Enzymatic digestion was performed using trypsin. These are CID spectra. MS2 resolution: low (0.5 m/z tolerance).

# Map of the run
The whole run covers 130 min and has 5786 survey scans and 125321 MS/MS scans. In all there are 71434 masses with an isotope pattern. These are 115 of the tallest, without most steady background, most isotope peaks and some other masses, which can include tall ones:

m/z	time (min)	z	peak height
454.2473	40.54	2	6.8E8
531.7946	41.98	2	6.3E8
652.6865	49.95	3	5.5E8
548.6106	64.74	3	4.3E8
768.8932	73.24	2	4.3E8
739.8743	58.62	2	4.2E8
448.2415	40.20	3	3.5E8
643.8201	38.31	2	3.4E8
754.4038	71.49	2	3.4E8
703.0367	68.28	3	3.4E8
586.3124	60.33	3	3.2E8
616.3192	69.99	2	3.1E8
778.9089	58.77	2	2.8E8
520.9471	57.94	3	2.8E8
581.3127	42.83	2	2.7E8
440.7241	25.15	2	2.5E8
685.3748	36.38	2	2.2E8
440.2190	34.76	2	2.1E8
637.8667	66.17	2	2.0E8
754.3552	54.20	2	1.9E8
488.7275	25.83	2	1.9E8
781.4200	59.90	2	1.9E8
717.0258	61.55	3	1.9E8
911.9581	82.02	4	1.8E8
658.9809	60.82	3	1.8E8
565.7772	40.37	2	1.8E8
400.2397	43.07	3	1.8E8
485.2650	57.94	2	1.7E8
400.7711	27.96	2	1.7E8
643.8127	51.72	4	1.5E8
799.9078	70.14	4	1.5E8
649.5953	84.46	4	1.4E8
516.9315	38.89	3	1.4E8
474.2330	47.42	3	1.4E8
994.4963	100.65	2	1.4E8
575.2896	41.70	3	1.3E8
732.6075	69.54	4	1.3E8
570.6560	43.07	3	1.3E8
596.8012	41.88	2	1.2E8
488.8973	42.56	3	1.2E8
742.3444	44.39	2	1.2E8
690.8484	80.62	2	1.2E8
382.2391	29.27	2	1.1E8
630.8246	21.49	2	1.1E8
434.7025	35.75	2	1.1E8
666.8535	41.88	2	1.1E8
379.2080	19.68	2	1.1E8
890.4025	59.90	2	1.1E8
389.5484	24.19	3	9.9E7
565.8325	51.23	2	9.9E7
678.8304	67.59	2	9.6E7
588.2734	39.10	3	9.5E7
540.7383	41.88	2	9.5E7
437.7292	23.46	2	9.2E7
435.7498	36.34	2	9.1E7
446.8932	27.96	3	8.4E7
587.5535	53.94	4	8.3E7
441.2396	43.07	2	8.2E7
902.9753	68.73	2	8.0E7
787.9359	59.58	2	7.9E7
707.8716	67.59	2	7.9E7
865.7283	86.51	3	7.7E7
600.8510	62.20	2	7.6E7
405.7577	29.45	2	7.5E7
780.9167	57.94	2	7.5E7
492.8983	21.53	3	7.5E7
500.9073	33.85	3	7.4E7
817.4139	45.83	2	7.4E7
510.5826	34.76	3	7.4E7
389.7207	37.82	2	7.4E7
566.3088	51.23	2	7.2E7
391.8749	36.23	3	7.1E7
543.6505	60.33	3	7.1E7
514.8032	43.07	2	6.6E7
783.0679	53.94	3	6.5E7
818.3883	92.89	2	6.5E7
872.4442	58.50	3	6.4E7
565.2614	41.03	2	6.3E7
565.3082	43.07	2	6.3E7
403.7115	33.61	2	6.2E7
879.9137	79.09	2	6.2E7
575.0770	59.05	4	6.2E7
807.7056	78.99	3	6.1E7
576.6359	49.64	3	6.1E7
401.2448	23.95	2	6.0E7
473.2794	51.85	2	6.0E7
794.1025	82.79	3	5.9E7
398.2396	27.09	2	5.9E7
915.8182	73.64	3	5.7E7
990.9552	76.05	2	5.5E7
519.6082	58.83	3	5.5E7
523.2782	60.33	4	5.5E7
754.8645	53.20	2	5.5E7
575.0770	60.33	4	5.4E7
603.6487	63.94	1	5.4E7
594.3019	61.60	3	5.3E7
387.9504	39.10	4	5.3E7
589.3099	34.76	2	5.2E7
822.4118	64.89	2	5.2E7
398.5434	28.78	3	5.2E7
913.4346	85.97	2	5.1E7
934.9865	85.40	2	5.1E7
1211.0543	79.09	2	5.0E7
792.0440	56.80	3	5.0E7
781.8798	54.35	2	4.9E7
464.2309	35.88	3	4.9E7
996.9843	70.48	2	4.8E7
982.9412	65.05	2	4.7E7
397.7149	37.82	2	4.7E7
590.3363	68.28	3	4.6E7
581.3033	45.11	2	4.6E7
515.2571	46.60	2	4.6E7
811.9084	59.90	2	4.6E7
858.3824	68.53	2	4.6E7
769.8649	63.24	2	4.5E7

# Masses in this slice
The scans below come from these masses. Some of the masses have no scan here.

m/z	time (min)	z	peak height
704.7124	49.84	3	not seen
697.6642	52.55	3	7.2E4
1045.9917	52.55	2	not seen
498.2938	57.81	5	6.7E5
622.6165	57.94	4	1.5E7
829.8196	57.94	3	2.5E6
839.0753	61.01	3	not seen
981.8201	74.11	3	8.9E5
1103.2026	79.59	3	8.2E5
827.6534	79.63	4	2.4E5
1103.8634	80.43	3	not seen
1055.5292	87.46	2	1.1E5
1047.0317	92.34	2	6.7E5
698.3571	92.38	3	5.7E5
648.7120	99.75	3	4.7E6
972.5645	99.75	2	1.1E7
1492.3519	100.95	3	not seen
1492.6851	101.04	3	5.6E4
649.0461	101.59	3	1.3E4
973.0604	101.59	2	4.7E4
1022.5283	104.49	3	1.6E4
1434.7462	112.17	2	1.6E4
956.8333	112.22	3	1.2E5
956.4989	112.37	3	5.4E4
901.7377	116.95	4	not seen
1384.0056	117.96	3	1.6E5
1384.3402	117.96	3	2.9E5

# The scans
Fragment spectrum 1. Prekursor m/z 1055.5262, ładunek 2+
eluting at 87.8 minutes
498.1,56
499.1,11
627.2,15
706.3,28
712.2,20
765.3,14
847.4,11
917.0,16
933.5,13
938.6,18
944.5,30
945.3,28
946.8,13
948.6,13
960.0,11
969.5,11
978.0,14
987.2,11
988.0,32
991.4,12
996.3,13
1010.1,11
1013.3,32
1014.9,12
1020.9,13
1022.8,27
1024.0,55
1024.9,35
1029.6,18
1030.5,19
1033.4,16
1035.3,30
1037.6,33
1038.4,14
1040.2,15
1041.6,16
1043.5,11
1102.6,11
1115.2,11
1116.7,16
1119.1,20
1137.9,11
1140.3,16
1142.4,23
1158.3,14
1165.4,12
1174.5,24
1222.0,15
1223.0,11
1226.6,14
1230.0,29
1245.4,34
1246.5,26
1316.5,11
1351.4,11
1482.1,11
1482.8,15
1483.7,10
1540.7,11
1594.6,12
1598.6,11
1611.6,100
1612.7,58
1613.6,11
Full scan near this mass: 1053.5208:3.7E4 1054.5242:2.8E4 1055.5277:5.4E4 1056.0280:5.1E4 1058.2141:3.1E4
Annotation: nothing assigned
Rank 1: no peptide assigned

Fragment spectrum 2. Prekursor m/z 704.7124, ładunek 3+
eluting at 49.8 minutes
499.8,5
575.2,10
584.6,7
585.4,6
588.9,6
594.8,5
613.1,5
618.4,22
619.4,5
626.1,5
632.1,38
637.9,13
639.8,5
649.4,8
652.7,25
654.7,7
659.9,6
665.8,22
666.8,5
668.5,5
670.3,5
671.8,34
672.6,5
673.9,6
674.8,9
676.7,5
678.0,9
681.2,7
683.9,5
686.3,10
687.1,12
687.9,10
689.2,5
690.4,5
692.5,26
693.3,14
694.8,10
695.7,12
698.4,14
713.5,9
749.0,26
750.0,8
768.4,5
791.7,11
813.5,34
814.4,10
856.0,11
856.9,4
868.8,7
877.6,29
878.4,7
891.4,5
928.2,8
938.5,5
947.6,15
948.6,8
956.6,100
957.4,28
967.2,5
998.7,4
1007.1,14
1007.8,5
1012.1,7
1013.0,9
Annotation: {"y12^2+": 649.4, "y19^3+": 671.8, "y13^2+": 713.5, "y14^2+": 749.0, "y7": 813.5, "y7 13C": 814.4, "y16^2+": 877.6, "y18^2+": 956.6, "y19^2+": 1007.1}
Rank 1: VTGTQEAQEGLQGQLGALRR [very high]

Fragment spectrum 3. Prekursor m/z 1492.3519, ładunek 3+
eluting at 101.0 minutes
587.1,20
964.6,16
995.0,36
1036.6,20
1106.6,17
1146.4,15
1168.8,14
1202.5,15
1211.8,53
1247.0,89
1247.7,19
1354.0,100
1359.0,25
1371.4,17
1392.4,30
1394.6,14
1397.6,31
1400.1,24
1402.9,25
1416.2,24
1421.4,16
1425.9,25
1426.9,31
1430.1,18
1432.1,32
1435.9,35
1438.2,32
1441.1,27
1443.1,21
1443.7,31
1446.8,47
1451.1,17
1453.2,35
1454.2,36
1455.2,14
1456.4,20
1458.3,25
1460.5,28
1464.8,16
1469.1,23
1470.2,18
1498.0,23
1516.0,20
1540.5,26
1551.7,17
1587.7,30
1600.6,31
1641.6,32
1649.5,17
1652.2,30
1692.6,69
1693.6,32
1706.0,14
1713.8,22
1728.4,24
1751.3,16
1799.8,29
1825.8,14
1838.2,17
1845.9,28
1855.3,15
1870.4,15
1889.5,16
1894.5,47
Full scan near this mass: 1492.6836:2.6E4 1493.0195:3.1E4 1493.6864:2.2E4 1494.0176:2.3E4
Annotation: {"y5": 587.1, "b22^2+ or y21-H2O^2+": 1202.5, "y10 or y21^2+": 1211.8, "y22^2+": 1247.0, "y24^2+": 1354.0, "y29^2+": 1649.5, "y30^2+": 1692.6, "y32^2+": 1799.8}
Rank 1: TSVSEMLETLSDDDFVNVASFN[+0.9840]SNAQDVSC[+57.0215]FQHLVQANVR [very low]; alternatively TSVSEMLETLSDDDFVNVASFNSN[+0.9840]AQDVSC[+57.0215]FQHLVQANVR [very low]; alternatively TSVSEMLETLSDDDFVNVASFNSNAQ[+0.9840]DVSC[+57.0215]FQHLVQANVR [very low]; alternatively TSVSEMLETLSDDDFVNVASFNSNAQDVSC[+57.0215]FQ[+0.9840]HLVQANVR [very low]

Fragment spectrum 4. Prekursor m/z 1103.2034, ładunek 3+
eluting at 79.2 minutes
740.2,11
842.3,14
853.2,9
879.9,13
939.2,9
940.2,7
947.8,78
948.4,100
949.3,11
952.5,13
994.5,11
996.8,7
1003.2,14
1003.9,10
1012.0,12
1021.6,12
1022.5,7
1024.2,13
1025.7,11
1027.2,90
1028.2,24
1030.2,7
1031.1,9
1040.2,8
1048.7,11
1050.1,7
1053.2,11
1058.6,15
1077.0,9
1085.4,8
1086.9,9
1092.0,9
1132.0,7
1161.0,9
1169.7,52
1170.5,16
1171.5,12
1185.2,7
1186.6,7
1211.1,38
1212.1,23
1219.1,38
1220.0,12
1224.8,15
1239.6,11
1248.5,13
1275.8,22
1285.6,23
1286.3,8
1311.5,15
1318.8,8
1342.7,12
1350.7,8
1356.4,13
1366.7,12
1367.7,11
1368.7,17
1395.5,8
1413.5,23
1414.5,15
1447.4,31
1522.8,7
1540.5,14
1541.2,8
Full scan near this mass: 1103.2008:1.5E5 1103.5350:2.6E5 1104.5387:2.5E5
Annotation: {"b7-H2O": 740.2, "y7": 842.3, "y17^2+": 948.4, "b9-H2O": 952.5, "y18^2+ or b18^2+": 1012.0, "y27^3+": 1027.2, "y20^2+": 1169.7, "y21^2+": 1219.1, "y11 or b11": 1285.6, "y23^2+": 1311.5, "y12": 1342.7, "b12-H2O": 1395.5, "b12": 1413.5, "b12 13C": 1414.5, "y26^2+": 1447.4, "y27^2+": 1540.5}
Rank 1: EVWGTNALVEWQPPKDDGNSEITGYFVQK [high]

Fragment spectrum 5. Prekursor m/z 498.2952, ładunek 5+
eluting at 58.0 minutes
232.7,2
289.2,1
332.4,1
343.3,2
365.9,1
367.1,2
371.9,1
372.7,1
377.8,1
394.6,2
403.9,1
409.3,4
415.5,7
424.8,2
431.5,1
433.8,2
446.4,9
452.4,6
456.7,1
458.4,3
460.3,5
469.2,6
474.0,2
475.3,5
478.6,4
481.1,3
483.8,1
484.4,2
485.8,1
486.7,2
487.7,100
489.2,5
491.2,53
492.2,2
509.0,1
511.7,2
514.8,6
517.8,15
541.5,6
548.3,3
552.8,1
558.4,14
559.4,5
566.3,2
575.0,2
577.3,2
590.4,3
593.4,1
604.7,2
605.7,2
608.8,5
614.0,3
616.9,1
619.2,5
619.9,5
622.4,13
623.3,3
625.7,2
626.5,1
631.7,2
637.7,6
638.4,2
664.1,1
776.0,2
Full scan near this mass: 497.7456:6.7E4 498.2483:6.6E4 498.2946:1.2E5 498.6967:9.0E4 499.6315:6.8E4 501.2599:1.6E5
Annotation: {"b4-H2O": 446.4, "y4-H2O": 491.2, "y4-H2O 13C": 492.2, "b10^2+ or y14^3+": 517.8, "y10^2+": 558.4, "y5": 622.4, "y5 13C": 623.3}
Rank 1: RPIPISTTAPPIQSPLPVIPHQK [high]; alternatively RPIPISTTAPPVQTPLPVIPHQK [very low]

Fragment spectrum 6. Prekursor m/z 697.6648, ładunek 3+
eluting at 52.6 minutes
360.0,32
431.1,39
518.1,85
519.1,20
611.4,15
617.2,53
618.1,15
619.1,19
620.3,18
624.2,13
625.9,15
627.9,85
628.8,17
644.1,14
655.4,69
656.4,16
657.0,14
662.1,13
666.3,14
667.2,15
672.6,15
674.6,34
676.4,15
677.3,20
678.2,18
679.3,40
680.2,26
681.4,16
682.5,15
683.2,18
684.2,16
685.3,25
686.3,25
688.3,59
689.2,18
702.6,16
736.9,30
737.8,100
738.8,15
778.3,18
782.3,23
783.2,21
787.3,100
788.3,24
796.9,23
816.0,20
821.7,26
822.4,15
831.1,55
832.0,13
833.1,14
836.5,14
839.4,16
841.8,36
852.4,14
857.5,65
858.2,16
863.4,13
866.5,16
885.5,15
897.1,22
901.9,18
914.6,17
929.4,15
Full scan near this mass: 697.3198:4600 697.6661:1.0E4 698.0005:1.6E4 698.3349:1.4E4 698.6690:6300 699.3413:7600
Annotation: {"y3": 360.0, "y4": 431.1, "y5": 518.1, "y5 13C": 519.1, "y6": 617.2, "y6 13C": 618.1, "b6": 619.1, "y12^2+": 655.4, "y7": 688.3, "y7 13C": 689.2, "y13^2+": 736.9, "b13^2+": 737.8, "b7": 782.3, "b14^2+": 787.3, "b15^2+": 831.1, "y15^2+": 841.8, "b16-H2O^2+": 857.5, "b16^2+": 866.5, "y16^2+": 885.5, "b17^2+": 901.9}
Rank 1: AYSSPLYSDQQYAVSAANR [very high]

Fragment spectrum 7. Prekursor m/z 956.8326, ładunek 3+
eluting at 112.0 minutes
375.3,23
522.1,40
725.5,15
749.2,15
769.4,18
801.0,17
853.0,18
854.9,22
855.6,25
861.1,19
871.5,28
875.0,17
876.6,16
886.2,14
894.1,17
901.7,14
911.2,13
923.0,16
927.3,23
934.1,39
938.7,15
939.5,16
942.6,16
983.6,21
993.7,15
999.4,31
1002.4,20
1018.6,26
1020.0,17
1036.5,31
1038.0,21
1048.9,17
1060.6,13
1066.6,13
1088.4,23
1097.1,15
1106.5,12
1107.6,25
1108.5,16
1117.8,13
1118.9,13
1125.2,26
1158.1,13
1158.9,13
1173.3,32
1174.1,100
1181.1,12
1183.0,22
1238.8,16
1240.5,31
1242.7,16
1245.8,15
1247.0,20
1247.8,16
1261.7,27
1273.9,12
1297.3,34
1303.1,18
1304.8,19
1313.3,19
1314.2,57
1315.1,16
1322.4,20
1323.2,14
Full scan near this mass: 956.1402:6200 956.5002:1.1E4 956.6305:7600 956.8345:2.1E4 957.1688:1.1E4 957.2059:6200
Annotation: {"y3 or y6^2+": 375.3, "y4": 522.1, "y6": 749.2, "b8": 927.3, "b18^2+": 1002.4, "y9-H2O": 1088.4, "y9": 1106.5, "b21^2+": 1173.3, "b11": 1240.5, "b22^2+": 1247.0, "y11": 1322.4, "y11 13C": 1323.2}
Rank 1: LQPNLYVVAELFTGSEELDNIFVTR selected as M+1 [very low]; alternatively LQPNLYVVAELFTGSEELDN[+0.9840]IFVTR [very low]

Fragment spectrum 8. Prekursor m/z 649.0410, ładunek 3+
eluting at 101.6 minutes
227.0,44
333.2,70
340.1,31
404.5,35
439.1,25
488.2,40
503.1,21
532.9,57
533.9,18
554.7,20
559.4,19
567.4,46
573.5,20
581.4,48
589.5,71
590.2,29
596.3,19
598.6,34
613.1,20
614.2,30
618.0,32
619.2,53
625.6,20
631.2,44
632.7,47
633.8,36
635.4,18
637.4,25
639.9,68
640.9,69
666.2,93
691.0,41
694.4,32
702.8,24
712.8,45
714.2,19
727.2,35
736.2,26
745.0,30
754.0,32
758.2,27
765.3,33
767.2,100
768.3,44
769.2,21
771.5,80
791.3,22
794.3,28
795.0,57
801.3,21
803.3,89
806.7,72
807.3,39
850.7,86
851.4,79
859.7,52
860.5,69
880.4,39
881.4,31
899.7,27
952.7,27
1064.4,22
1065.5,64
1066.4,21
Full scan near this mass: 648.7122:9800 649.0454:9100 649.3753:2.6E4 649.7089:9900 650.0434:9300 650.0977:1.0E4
Annotation: {"b2": 227.0, "y2": 333.2, "b3": 340.1, "b4": 439.1, "y4": 503.1, "y9^2+": 554.7, "b11^2+": 590.2, "y5": 666.2, "y13^2+": 754.0, "y6": 767.2, "y6 13C": 768.3, "b14^2+": 771.5, "y14-H2O^2+": 794.3, "y14^2+": 803.3, "b15^2+": 807.3, "y15^2+": 859.7, "y7": 880.4, "b16^2+": 899.7, "b10": 1065.5, "b10 13C": 1066.4}
Rank 1: LLIVSN[+0.9840]PVDILTYVAWK [moderate]; alternatively LIIVSN[+0.9840]PVDILTYVAWK [very low]

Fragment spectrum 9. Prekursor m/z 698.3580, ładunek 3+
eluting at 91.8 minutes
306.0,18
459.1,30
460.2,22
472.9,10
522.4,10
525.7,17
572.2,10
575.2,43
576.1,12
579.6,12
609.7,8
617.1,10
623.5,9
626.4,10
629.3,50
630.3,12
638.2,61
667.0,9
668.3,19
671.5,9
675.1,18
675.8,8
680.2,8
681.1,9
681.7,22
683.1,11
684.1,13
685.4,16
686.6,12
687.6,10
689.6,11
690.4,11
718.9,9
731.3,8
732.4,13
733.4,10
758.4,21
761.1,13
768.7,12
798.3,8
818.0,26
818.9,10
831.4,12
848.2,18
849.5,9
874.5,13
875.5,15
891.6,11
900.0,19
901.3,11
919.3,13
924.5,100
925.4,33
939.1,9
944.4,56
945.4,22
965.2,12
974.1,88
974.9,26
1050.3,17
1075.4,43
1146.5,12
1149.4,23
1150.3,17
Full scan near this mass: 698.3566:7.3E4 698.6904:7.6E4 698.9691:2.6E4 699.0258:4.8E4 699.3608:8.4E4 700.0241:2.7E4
Annotation: {"y4": 459.1, "y8^2+": 472.9, "y9^2+": 522.4, "b10^2+": 525.7, "y5": 572.2, "b11^2+": 575.2, "y11^2+": 623.5, "y6": 629.3, "y6 13C": 630.3, "b12^2+": 668.3, "b7-H2O": 731.3, "y7": 758.4, "b14^2+": 761.1, "b15^2+": 818.0, "b8": 848.2, "y17^2+": 900.0, "b9-H2O": 901.3, "b9": 919.3, "b17^2+": 924.5, "y8": 944.4, "y8 13C": 945.4, "b18^2+": 974.1, "b10": 1050.3, "b11": 1149.4, "b11 13C": 1150.3}
Rank 1: YMNSGPVVAMVWEGLNVVK [very high]

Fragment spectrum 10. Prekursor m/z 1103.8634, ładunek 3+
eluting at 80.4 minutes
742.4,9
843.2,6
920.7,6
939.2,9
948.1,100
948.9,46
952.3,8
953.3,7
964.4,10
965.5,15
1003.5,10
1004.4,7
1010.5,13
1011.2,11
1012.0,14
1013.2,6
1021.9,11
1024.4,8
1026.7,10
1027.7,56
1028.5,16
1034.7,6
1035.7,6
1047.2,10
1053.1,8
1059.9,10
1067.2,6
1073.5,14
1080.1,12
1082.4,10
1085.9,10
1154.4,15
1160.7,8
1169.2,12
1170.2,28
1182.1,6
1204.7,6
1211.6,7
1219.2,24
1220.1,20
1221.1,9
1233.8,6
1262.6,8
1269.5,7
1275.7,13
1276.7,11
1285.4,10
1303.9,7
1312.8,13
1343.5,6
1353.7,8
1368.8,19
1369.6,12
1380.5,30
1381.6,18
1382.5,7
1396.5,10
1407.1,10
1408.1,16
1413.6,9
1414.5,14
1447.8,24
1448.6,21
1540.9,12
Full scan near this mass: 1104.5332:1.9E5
Annotation: {"b7-NH3": 742.4, "y17^2+": 948.1, "y18^2+": 1012.0, "y27^3+": 1027.7, "y21^2+": 1219.2, "b11-NH3": 1269.5, "y22^2+ or b23-H2O^2+": 1275.7, "y24^2+": 1368.8, "b12": 1414.5, "y26^2+": 1447.8, "y27^2+": 1540.9}
Rank 1: EVWGTN[+0.9840]ALVEWQPPKDDGNSEITGYFVQK selected as M+1 [low]; alternatively EVWGTNALVEWQPPKDDGNSEITGYFVQ[+0.9840]K selected as M+1 [very low]

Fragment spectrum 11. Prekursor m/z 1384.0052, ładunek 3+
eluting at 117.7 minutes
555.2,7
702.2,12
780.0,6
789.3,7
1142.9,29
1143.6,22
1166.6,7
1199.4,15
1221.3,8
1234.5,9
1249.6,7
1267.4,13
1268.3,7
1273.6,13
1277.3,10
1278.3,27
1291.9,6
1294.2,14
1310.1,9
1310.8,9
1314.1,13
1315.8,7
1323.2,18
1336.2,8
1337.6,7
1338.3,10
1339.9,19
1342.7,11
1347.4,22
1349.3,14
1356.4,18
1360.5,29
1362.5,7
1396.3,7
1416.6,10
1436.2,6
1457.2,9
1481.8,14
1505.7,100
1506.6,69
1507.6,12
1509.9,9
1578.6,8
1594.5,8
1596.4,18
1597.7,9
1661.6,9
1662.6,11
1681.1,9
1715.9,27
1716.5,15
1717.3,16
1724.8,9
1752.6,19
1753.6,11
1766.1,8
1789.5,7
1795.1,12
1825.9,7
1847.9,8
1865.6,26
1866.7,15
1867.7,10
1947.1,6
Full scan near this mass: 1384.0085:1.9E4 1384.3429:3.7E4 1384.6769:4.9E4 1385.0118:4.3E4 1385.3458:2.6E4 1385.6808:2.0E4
Annotation: {"y5": 555.2, "y6": 702.2, "y7": 789.3, "y21^2+": 1142.9, "y22^2+": 1199.4, "y23^2+": 1249.6, "b24^2+": 1273.6, "y24^2+": 1277.3, "b25-H2O^2+": 1314.1, "b25^2+": 1323.2, "b12-H2O": 1360.5, "b26-H2O^2+": 1362.5, "y27^2+": 1436.2, "y13": 1505.7, "y13 13C": 1506.6, "y28^2+": 1509.9, "b14-H2O": 1578.6, "b14": 1596.4, "y15": 1661.6, "y15 13C": 1662.6, "b31^2+": 1681.1, "y32^2+ or b32-H2O^2+": 1715.9, "b32^2+": 1724.8, "b16": 1752.6, "b16 13C": 1753.6, "y33^2+": 1766.1, "y34^2+": 1795.1, "b17-H2O": 1847.9, "b17": 1865.6, "b17 13C": 1866.7}
Rank 1: DIWFGTPEGEFVSMGVISDGNSYGVPDDLLYSFPVVIK [high]

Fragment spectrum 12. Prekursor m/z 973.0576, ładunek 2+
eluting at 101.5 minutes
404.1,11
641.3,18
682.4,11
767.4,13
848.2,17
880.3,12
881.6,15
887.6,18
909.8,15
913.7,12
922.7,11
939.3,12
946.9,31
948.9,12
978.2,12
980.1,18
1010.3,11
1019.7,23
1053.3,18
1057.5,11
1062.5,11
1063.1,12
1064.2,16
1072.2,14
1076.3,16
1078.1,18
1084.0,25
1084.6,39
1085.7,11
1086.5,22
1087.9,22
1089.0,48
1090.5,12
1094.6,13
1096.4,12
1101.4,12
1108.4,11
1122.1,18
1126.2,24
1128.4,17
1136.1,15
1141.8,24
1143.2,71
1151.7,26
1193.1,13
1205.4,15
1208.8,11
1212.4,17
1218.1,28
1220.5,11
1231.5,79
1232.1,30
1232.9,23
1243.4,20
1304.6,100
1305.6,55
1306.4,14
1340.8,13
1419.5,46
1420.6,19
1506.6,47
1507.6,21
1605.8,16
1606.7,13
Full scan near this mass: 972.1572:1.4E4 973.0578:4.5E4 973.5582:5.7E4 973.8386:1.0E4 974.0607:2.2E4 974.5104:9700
Annotation: {"y3": 404.1, "b6": 641.3, "y6": 767.4, "y7": 880.3, "y9-H2O": 1090.5, "y9": 1108.4, "y11": 1304.6, "y11 13C": 1305.6, "y12": 1419.5, "y12 13C": 1420.6, "y13": 1506.6, "y13 13C": 1507.6, "y14": 1605.8, "y14 13C": 1606.7}
Rank 1: LLIVSN[+0.9840]PVDILTYVAWK [moderate]; alternatively LIIVSN[+0.9840]PVDILTYVAWK [very low]

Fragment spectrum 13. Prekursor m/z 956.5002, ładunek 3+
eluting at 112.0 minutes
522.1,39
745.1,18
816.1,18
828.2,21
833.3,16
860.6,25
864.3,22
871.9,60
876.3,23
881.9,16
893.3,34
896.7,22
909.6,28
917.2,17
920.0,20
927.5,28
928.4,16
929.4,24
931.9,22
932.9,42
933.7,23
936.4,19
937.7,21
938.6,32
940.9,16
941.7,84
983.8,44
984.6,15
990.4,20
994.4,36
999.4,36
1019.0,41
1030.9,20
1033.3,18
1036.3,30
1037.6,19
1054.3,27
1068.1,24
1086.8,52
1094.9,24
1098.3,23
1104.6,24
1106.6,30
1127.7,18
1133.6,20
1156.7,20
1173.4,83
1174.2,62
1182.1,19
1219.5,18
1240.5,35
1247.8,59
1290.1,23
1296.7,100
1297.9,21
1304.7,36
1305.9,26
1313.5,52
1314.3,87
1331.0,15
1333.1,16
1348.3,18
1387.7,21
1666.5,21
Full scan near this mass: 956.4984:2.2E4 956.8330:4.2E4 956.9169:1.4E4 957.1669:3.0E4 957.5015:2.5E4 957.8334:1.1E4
Annotation: {"y4": 522.1, "b13^2+": 745.1, "y7": 864.3, "b16^2+": 881.9, "b8": 927.5, "b8 13C": 928.4, "y9": 1106.6, "b10": 1127.7, "b21^2+": 1173.4, "b11": 1240.5, "b23^2+": 1296.7, "y23^2+": 1313.5, "b12": 1387.7}
Rank 1: LQPNLYVVAELFTGSEELDNIFVTR [high]

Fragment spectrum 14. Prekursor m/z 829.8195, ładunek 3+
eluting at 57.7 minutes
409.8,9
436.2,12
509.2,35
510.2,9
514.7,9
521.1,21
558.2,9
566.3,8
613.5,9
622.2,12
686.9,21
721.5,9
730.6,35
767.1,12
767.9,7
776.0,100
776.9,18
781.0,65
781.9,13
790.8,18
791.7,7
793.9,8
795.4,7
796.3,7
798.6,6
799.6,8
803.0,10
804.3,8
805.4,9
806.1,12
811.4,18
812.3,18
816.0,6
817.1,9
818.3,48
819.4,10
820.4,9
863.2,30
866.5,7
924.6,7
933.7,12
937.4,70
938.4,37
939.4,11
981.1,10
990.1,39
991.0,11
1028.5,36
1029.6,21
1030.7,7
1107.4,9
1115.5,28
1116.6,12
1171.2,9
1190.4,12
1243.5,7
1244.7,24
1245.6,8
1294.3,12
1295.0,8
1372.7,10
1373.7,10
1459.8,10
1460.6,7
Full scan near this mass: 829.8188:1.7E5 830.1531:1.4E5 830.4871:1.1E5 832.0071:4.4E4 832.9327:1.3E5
Annotation: {"y4": 509.2, "y4 13C": 510.2, "y9^2+": 514.7, "b11^2+": 566.3, "y5 or y11^2+": 622.2, "b13^2+": 686.9, "b14-H2O^2+ or y6": 721.5, "b14^2+": 730.6, "y14^2+": 776.0, "b22^3+": 781.0, "y15^2+": 811.4, "y7": 818.3, "y7 13C": 819.4, "b8": 866.5, "b18-H2O^2+": 924.6, "b18^2+": 933.7, "b9": 937.4, "b9 13C": 938.4, "b19-H2O^2+": 981.1, "b19^2+": 990.1, "y9": 1028.5, "y9 13C": 1029.6, "b21^2+": 1107.4, "y10": 1115.5, "y10 13C": 1116.6, "b22^2+": 1171.2, "y11": 1243.5, "b12": 1244.7, "b12 13C": 1245.6, "b13": 1372.7, "b13 13C": 1373.7, "b14": 1459.8, "b14 13C": 1460.6}
Rank 1: RPIPISTTAPPIQSPLPVIPHQK [very high]

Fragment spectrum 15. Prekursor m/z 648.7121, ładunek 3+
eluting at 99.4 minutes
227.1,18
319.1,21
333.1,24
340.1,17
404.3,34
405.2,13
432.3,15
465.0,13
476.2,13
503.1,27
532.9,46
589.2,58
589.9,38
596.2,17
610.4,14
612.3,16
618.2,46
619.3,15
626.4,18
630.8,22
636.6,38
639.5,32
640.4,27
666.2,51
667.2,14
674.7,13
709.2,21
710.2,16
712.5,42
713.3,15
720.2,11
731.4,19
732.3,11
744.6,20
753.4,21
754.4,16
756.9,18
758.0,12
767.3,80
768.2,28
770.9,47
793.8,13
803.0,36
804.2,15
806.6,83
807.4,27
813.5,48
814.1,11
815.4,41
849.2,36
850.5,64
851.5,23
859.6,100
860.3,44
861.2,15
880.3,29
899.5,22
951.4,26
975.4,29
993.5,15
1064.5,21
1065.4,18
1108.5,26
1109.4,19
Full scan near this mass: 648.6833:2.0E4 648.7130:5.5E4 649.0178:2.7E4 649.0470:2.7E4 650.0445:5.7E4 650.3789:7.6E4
Annotation: {"b2": 227.1, "y2": 333.1, "b3": 340.1, "y3": 404.3, "y3 13C": 405.2, "b9^2+": 476.2, "y4": 503.1, "b10^2+": 532.9, "b11^2+": 589.2, "a6": 612.3, "b12-H2O^2+": 630.8, "y5": 666.2, "y5 13C": 667.2, "b13-H2O^2+": 712.5, "y13^2+": 753.4, "y6": 767.3, "y6 13C": 768.2, "b14^2+": 770.9, "y14^2+": 803.0, "b15^2+": 806.6, "y15^2+": 859.6, "y7": 880.3, "b16^2+": 899.5, "b9": 951.4, "y8": 993.5, "b10": 1064.5, "b10 13C": 1065.4, "y9": 1108.5, "y9 13C": 1109.4}
Rank 1: LLIVSNPVDILTYVAWK [high]; alternatively LIIVSNPVDILTYVAWK [very low]

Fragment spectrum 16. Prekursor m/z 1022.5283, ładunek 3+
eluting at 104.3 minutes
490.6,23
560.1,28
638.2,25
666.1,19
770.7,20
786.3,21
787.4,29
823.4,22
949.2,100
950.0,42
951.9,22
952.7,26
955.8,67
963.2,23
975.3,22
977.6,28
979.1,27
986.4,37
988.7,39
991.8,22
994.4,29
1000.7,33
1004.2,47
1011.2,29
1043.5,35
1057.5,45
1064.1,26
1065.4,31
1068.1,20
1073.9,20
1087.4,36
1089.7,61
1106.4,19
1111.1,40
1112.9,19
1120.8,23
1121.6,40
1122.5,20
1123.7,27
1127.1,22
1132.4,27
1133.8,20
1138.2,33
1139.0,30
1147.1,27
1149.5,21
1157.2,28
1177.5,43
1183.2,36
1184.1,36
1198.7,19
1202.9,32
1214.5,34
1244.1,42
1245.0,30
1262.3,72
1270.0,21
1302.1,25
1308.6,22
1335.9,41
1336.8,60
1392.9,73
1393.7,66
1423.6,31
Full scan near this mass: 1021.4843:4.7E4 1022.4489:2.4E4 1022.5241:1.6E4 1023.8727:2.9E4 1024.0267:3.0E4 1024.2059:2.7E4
Annotation: {"b14^2+": 786.3, "y17^2+": 952.7, "b9": 1000.7, "b19^2+": 1043.5, "y19^2+": 1068.1, "b21^2+": 1157.2}
Rank 1: VISRWSSLAC[+57.0215]NIALDAVKTVQFEENGR selected as M+2 [low]

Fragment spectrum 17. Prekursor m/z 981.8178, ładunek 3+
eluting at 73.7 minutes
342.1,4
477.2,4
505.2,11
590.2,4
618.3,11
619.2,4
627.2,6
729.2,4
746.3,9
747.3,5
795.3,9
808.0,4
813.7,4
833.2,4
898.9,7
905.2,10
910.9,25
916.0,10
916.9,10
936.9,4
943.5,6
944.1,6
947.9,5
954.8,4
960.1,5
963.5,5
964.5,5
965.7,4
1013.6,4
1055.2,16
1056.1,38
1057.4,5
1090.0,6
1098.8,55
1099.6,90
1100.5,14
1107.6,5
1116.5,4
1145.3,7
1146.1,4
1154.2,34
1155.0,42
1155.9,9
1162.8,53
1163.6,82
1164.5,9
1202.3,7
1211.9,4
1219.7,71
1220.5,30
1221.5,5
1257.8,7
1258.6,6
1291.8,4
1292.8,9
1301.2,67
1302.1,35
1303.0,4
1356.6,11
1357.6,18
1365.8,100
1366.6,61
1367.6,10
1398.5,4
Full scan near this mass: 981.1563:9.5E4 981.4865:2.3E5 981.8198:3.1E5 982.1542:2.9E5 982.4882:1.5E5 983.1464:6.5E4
Annotation: {"b3": 342.1, "b4": 505.2, "b5": 618.3, "b5 13C": 619.2, "y6": 627.2, "b6": 746.3, "b6 13C": 747.3, "y16^2+": 795.3, "b16-H2O^2+": 898.9, "y25^3+": 910.9, "y18^2+": 916.9, "y10": 1013.6, "y20^2+": 1055.2, "y21^2+": 1098.8, "y22-H2O^2+": 1154.2, "y22^2+": 1162.8, "y23^2+": 1219.7, "y24^2+": 1301.2, "y25-H2O^2+": 1356.6, "y25^2+": 1365.8}
Rank 1: IVEYLQSYDEITAMTGDGVN[+0.9840]DAPALKK selected as M+1 [high]

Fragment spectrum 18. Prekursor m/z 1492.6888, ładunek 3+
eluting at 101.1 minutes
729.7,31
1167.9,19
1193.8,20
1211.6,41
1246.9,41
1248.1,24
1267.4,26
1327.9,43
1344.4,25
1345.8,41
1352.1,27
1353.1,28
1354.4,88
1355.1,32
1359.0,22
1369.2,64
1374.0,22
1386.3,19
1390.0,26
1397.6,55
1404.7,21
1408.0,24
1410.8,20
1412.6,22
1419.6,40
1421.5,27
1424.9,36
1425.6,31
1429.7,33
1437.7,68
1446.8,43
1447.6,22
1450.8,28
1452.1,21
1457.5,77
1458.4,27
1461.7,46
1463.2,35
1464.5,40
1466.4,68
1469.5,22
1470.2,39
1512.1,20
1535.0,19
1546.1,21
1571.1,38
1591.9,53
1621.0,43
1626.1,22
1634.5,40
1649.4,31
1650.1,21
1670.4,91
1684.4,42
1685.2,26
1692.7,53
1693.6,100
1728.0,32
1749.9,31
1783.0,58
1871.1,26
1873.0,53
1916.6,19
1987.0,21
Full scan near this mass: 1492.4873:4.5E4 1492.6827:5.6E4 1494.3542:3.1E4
Annotation: {"y20^2+": 1167.9, "y10": 1211.6, "y22^2+": 1246.9, "y38^3+": 1429.7, "b27-H2O^2+": 1450.8, "y28^2+": 1591.9, "y29^2+": 1649.4, "y30^2+": 1692.7, "y16": 1873.0, "y17": 1987.0}
Rank 1: TSVSEMLETLSDDDFVNVASFNSNAQ[+0.9840]DVSC[+57.0215]FQHLVQANVR selected as M+1 [very low]; alternatively TSVSEMLETLSDDDFVN[+0.9840]VASFNSNAQDVSC[+57.0215]FQHLVQANVR selected as M+1 [very low]; alternatively TSVSEMLETLSDDDFVN[+0.9840]VASFN[+0.9840]SNAQDVSC[+57.0215]FQHLVQANVR [very low]; alternatively TSVSEMLETLSDDDFVN[+0.9840]VASFNSNAQDVSC[+57.0215]FQHLVQAN[+0.9840]VR [very low]

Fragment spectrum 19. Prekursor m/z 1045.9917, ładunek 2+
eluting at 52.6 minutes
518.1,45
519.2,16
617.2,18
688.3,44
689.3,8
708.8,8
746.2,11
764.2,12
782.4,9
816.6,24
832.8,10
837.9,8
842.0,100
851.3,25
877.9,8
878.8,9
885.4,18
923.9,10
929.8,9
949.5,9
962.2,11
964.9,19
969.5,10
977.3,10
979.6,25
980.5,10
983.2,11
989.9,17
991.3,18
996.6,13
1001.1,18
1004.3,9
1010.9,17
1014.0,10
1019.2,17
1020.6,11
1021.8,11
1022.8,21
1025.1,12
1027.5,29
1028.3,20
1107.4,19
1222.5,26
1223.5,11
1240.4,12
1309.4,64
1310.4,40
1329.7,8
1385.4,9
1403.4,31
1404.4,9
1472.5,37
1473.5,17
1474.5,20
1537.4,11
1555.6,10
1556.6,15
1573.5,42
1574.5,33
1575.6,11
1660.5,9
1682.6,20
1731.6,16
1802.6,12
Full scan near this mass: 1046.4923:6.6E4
Same neutral mass as scan 6, in a different charge state and at about the same time. Recurring here: that scan's b7, y5, y6, y7, y15^2+ and y16^2+.
Annotation: {"y5": 518.1, "y5 13C": 519.2, "y6": 617.2, "y7": 688.3, "y7 13C": 689.3, "b7-H2O": 764.2, "b7": 782.4, "y15^2+": 842.0, "y8 or b8-H2O": 851.3, "y16^2+": 885.4, "y10": 1107.4, "y11": 1222.5, "y11 13C": 1223.5, "b11": 1240.4, "y12": 1309.4, "y12 13C": 1310.4, "b12": 1403.4, "b12 13C": 1404.4, "y13": 1472.5, "y13 13C": 1473.5, "b13": 1474.5, "b14-H2O": 1555.6, "b14-NH3": 1556.6, "b14": 1573.5, "b14 13C": 1574.5, "b15": 1660.5, "y15": 1682.6, "b16": 1731.6, "b17": 1802.6}
Rank 1: AYSSPLYSDQQYAVSAANR [very high]

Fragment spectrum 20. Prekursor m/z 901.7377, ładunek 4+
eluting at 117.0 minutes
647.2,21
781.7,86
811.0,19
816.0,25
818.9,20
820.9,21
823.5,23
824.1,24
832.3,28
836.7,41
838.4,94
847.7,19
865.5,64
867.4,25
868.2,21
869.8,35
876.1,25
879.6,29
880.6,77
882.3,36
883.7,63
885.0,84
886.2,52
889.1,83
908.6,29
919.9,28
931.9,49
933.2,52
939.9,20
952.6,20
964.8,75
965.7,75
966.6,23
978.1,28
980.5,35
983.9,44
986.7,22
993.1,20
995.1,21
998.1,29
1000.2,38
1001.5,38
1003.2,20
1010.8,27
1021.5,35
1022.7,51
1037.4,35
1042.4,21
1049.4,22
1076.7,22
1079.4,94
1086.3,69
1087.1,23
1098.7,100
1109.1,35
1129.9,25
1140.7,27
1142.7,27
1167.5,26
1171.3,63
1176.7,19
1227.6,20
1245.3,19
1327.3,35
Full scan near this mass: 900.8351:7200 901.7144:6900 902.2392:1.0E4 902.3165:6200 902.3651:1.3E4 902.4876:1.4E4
Annotation: {"b17^2+": 838.4, "y16^2+ or b9": 908.6, "y19^2+": 1086.3, "y21^2+": 1171.3, "y22^2+": 1227.6}
Rank 1: NDLAHGVNSGQGLGIEIIGTLQLVLC[+57.0215]VLATTDRR [high]

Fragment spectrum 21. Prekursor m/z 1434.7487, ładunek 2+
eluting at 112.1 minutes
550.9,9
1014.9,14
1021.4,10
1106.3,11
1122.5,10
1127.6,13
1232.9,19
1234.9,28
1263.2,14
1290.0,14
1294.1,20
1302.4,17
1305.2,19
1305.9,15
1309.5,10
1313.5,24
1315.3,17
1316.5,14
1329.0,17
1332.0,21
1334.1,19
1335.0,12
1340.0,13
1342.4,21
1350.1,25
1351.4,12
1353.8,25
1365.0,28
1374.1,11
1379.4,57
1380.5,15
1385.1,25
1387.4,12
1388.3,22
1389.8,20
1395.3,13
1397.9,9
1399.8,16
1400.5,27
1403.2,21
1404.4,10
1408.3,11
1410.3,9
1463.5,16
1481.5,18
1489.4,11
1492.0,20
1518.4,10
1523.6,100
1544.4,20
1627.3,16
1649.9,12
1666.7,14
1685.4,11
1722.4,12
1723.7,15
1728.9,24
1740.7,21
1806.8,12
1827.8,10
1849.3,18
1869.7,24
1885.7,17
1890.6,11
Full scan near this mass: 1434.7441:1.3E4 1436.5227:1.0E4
Annotation: {"y9": 1106.3, "b10": 1127.6, "y23^2+": 1313.5, "y12": 1379.4, "y12 13C": 1380.5, "y13-NH3": 1463.5, "y15-NH3": 1723.7, "y15": 1740.7, "y16": 1869.7, "b17": 1890.6}
Rank 1: LQPNLYVVAELFTGSEELDNIFVTR selected as M+1 [very low]

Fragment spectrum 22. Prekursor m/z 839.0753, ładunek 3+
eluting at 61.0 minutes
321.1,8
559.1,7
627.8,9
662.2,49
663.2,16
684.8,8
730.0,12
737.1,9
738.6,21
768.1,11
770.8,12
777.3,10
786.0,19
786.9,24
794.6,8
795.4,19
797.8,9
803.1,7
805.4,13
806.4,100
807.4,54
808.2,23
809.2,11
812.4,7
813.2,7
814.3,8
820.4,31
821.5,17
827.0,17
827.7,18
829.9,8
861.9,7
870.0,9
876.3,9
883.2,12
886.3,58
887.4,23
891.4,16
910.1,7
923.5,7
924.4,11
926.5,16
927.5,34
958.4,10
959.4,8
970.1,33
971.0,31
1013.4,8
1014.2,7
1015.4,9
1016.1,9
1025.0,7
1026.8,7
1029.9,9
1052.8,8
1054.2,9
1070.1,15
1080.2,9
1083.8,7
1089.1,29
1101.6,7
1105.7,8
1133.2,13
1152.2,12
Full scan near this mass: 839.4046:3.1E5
Annotation: {"y10^2+": 627.8, "y5": 662.2, "y5 13C": 663.2, "y17^3+": 684.8, "y12^2+": 737.1, "y6": 777.3, "y13^2+": 805.4, "b15^2+ or y21^3+": 820.4, "y14^2+": 861.9, "b16^2+": 870.0, "y7": 876.3, "y15^2+": 926.5, "b17^2+": 927.5, "y16^2+": 970.1, "y8": 1013.4, "y17^2+": 1026.8, "y18^2+": 1070.1, "y19^2+": 1105.7}
Rank 1: GTFASLSELHCDKLHVDPENFR [very high]

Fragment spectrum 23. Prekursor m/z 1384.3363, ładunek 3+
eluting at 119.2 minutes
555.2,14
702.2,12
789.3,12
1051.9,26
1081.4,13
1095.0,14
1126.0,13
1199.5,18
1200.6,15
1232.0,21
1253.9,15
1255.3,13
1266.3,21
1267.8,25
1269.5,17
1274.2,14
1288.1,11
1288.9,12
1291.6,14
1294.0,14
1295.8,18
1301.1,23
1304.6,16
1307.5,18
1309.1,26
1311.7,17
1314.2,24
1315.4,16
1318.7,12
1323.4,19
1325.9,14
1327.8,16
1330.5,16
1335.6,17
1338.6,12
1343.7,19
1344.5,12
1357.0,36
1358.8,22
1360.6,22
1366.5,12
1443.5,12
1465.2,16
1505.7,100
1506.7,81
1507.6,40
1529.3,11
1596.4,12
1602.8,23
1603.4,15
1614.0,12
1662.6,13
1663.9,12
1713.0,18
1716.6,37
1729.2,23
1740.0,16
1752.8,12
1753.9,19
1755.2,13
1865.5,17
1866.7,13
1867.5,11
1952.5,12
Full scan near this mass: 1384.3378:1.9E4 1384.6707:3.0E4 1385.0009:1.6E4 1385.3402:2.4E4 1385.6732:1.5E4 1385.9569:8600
Compared with scan 11, the neutral mass is about 0.99 Da heavier. Recurring here: that scan's b16, y5 and y13.
Annotation: {"y5": 555.2, "b6-H2O or y6": 702.2, "b24^2+": 1274.2, "y11": 1294.0, "y25^2+": 1343.7, "b12-H2O": 1360.6, "y13": 1505.7, "y13 13C": 1506.7, "y30^2+": 1603.4, "y32^2+": 1716.6, "b16": 1752.8}
Rank 1: DIWFGTPEGEFVSMGVISDGN[+0.9840]SYGVPDDLLYSFPVVIK [low]; alternatively DIWFGTPEGEFVSMGVISDGNSYGVPDDLLYSFPVVIK selected as M+1 [very low]

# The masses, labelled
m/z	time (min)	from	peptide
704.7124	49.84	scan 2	VTGTQEAQEGLQGQLGALRR
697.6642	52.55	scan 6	AYSSPLYSDQQYAVSAANR
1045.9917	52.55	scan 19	AYSSPLYSDQQYAVSAANR
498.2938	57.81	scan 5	RPIPISTTAPPIQSPLPVIPHQK
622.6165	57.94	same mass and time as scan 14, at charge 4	RPIPISTTAPPIQSPLPVIPHQK
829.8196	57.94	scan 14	RPIPISTTAPPIQSPLPVIPHQK
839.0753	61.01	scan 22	GTFASLSELHCDKLHVDPENFR
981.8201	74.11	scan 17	IVEYLQSYDEITAMTGDGVN[+0.9840]DAPALKK selected as M+1
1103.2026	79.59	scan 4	EVWGTNALVEWQPPKDDGNSEITGYFVQK
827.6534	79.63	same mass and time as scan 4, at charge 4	EVWGTNALVEWQPPKDDGNSEITGYFVQK
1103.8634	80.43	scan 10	EVWGTN[+0.9840]ALVEWQPPKDDGNSEITGYFVQK selected as M+1 (uncertain)
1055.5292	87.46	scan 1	unlabelled
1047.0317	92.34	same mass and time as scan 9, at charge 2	YMNSGPVVAMVWEGLNVVK
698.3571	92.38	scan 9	YMNSGPVVAMVWEGLNVVK
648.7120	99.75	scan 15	LLIVSNPVDILTYVAWK
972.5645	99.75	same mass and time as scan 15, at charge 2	LLIVSNPVDILTYVAWK
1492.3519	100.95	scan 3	TSVSEMLETLSDDDFVNVASFN[+0.9840]SNAQDVSC[+57.0215]FQHLVQANVR (only a guess)
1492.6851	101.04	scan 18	TSVSEMLETLSDDDFVNVASFNSNAQ[+0.9840]DVSC[+57.0215]FQHLVQANVR selected as M+1 (only a guess)
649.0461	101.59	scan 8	LLIVSN[+0.9840]PVDILTYVAWK (I or L uncertain)
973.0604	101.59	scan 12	LLIVSN[+0.9840]PVDILTYVAWK (I or L uncertain)
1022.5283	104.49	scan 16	VISRWSSLAC[+57.0215]NIALDAVKTVQFEENGR selected as M+2 (only a guess)
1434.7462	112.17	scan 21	LQPNLYVVAELFTGSEELDNIFVTR selected as M+1 (only a guess)
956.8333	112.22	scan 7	LQPNLYVVAELFTGSEELDNIFVTR selected as M+1 (only a guess)
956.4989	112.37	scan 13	LQPNLYVVAELFTGSEELDNIFVTR
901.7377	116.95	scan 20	NDLAHGVNSGQGLGIEIIGTLQLVLC[+57.0215]VLATTDRR
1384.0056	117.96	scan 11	DIWFGTPEGEFVSMGVISDGNSYGVPDDLLYSFPVVIK
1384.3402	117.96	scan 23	DIWFGTPEGEFVSMGVISDGN[+0.9840]SYGVPDDLLYSFPVVIK (uncertain)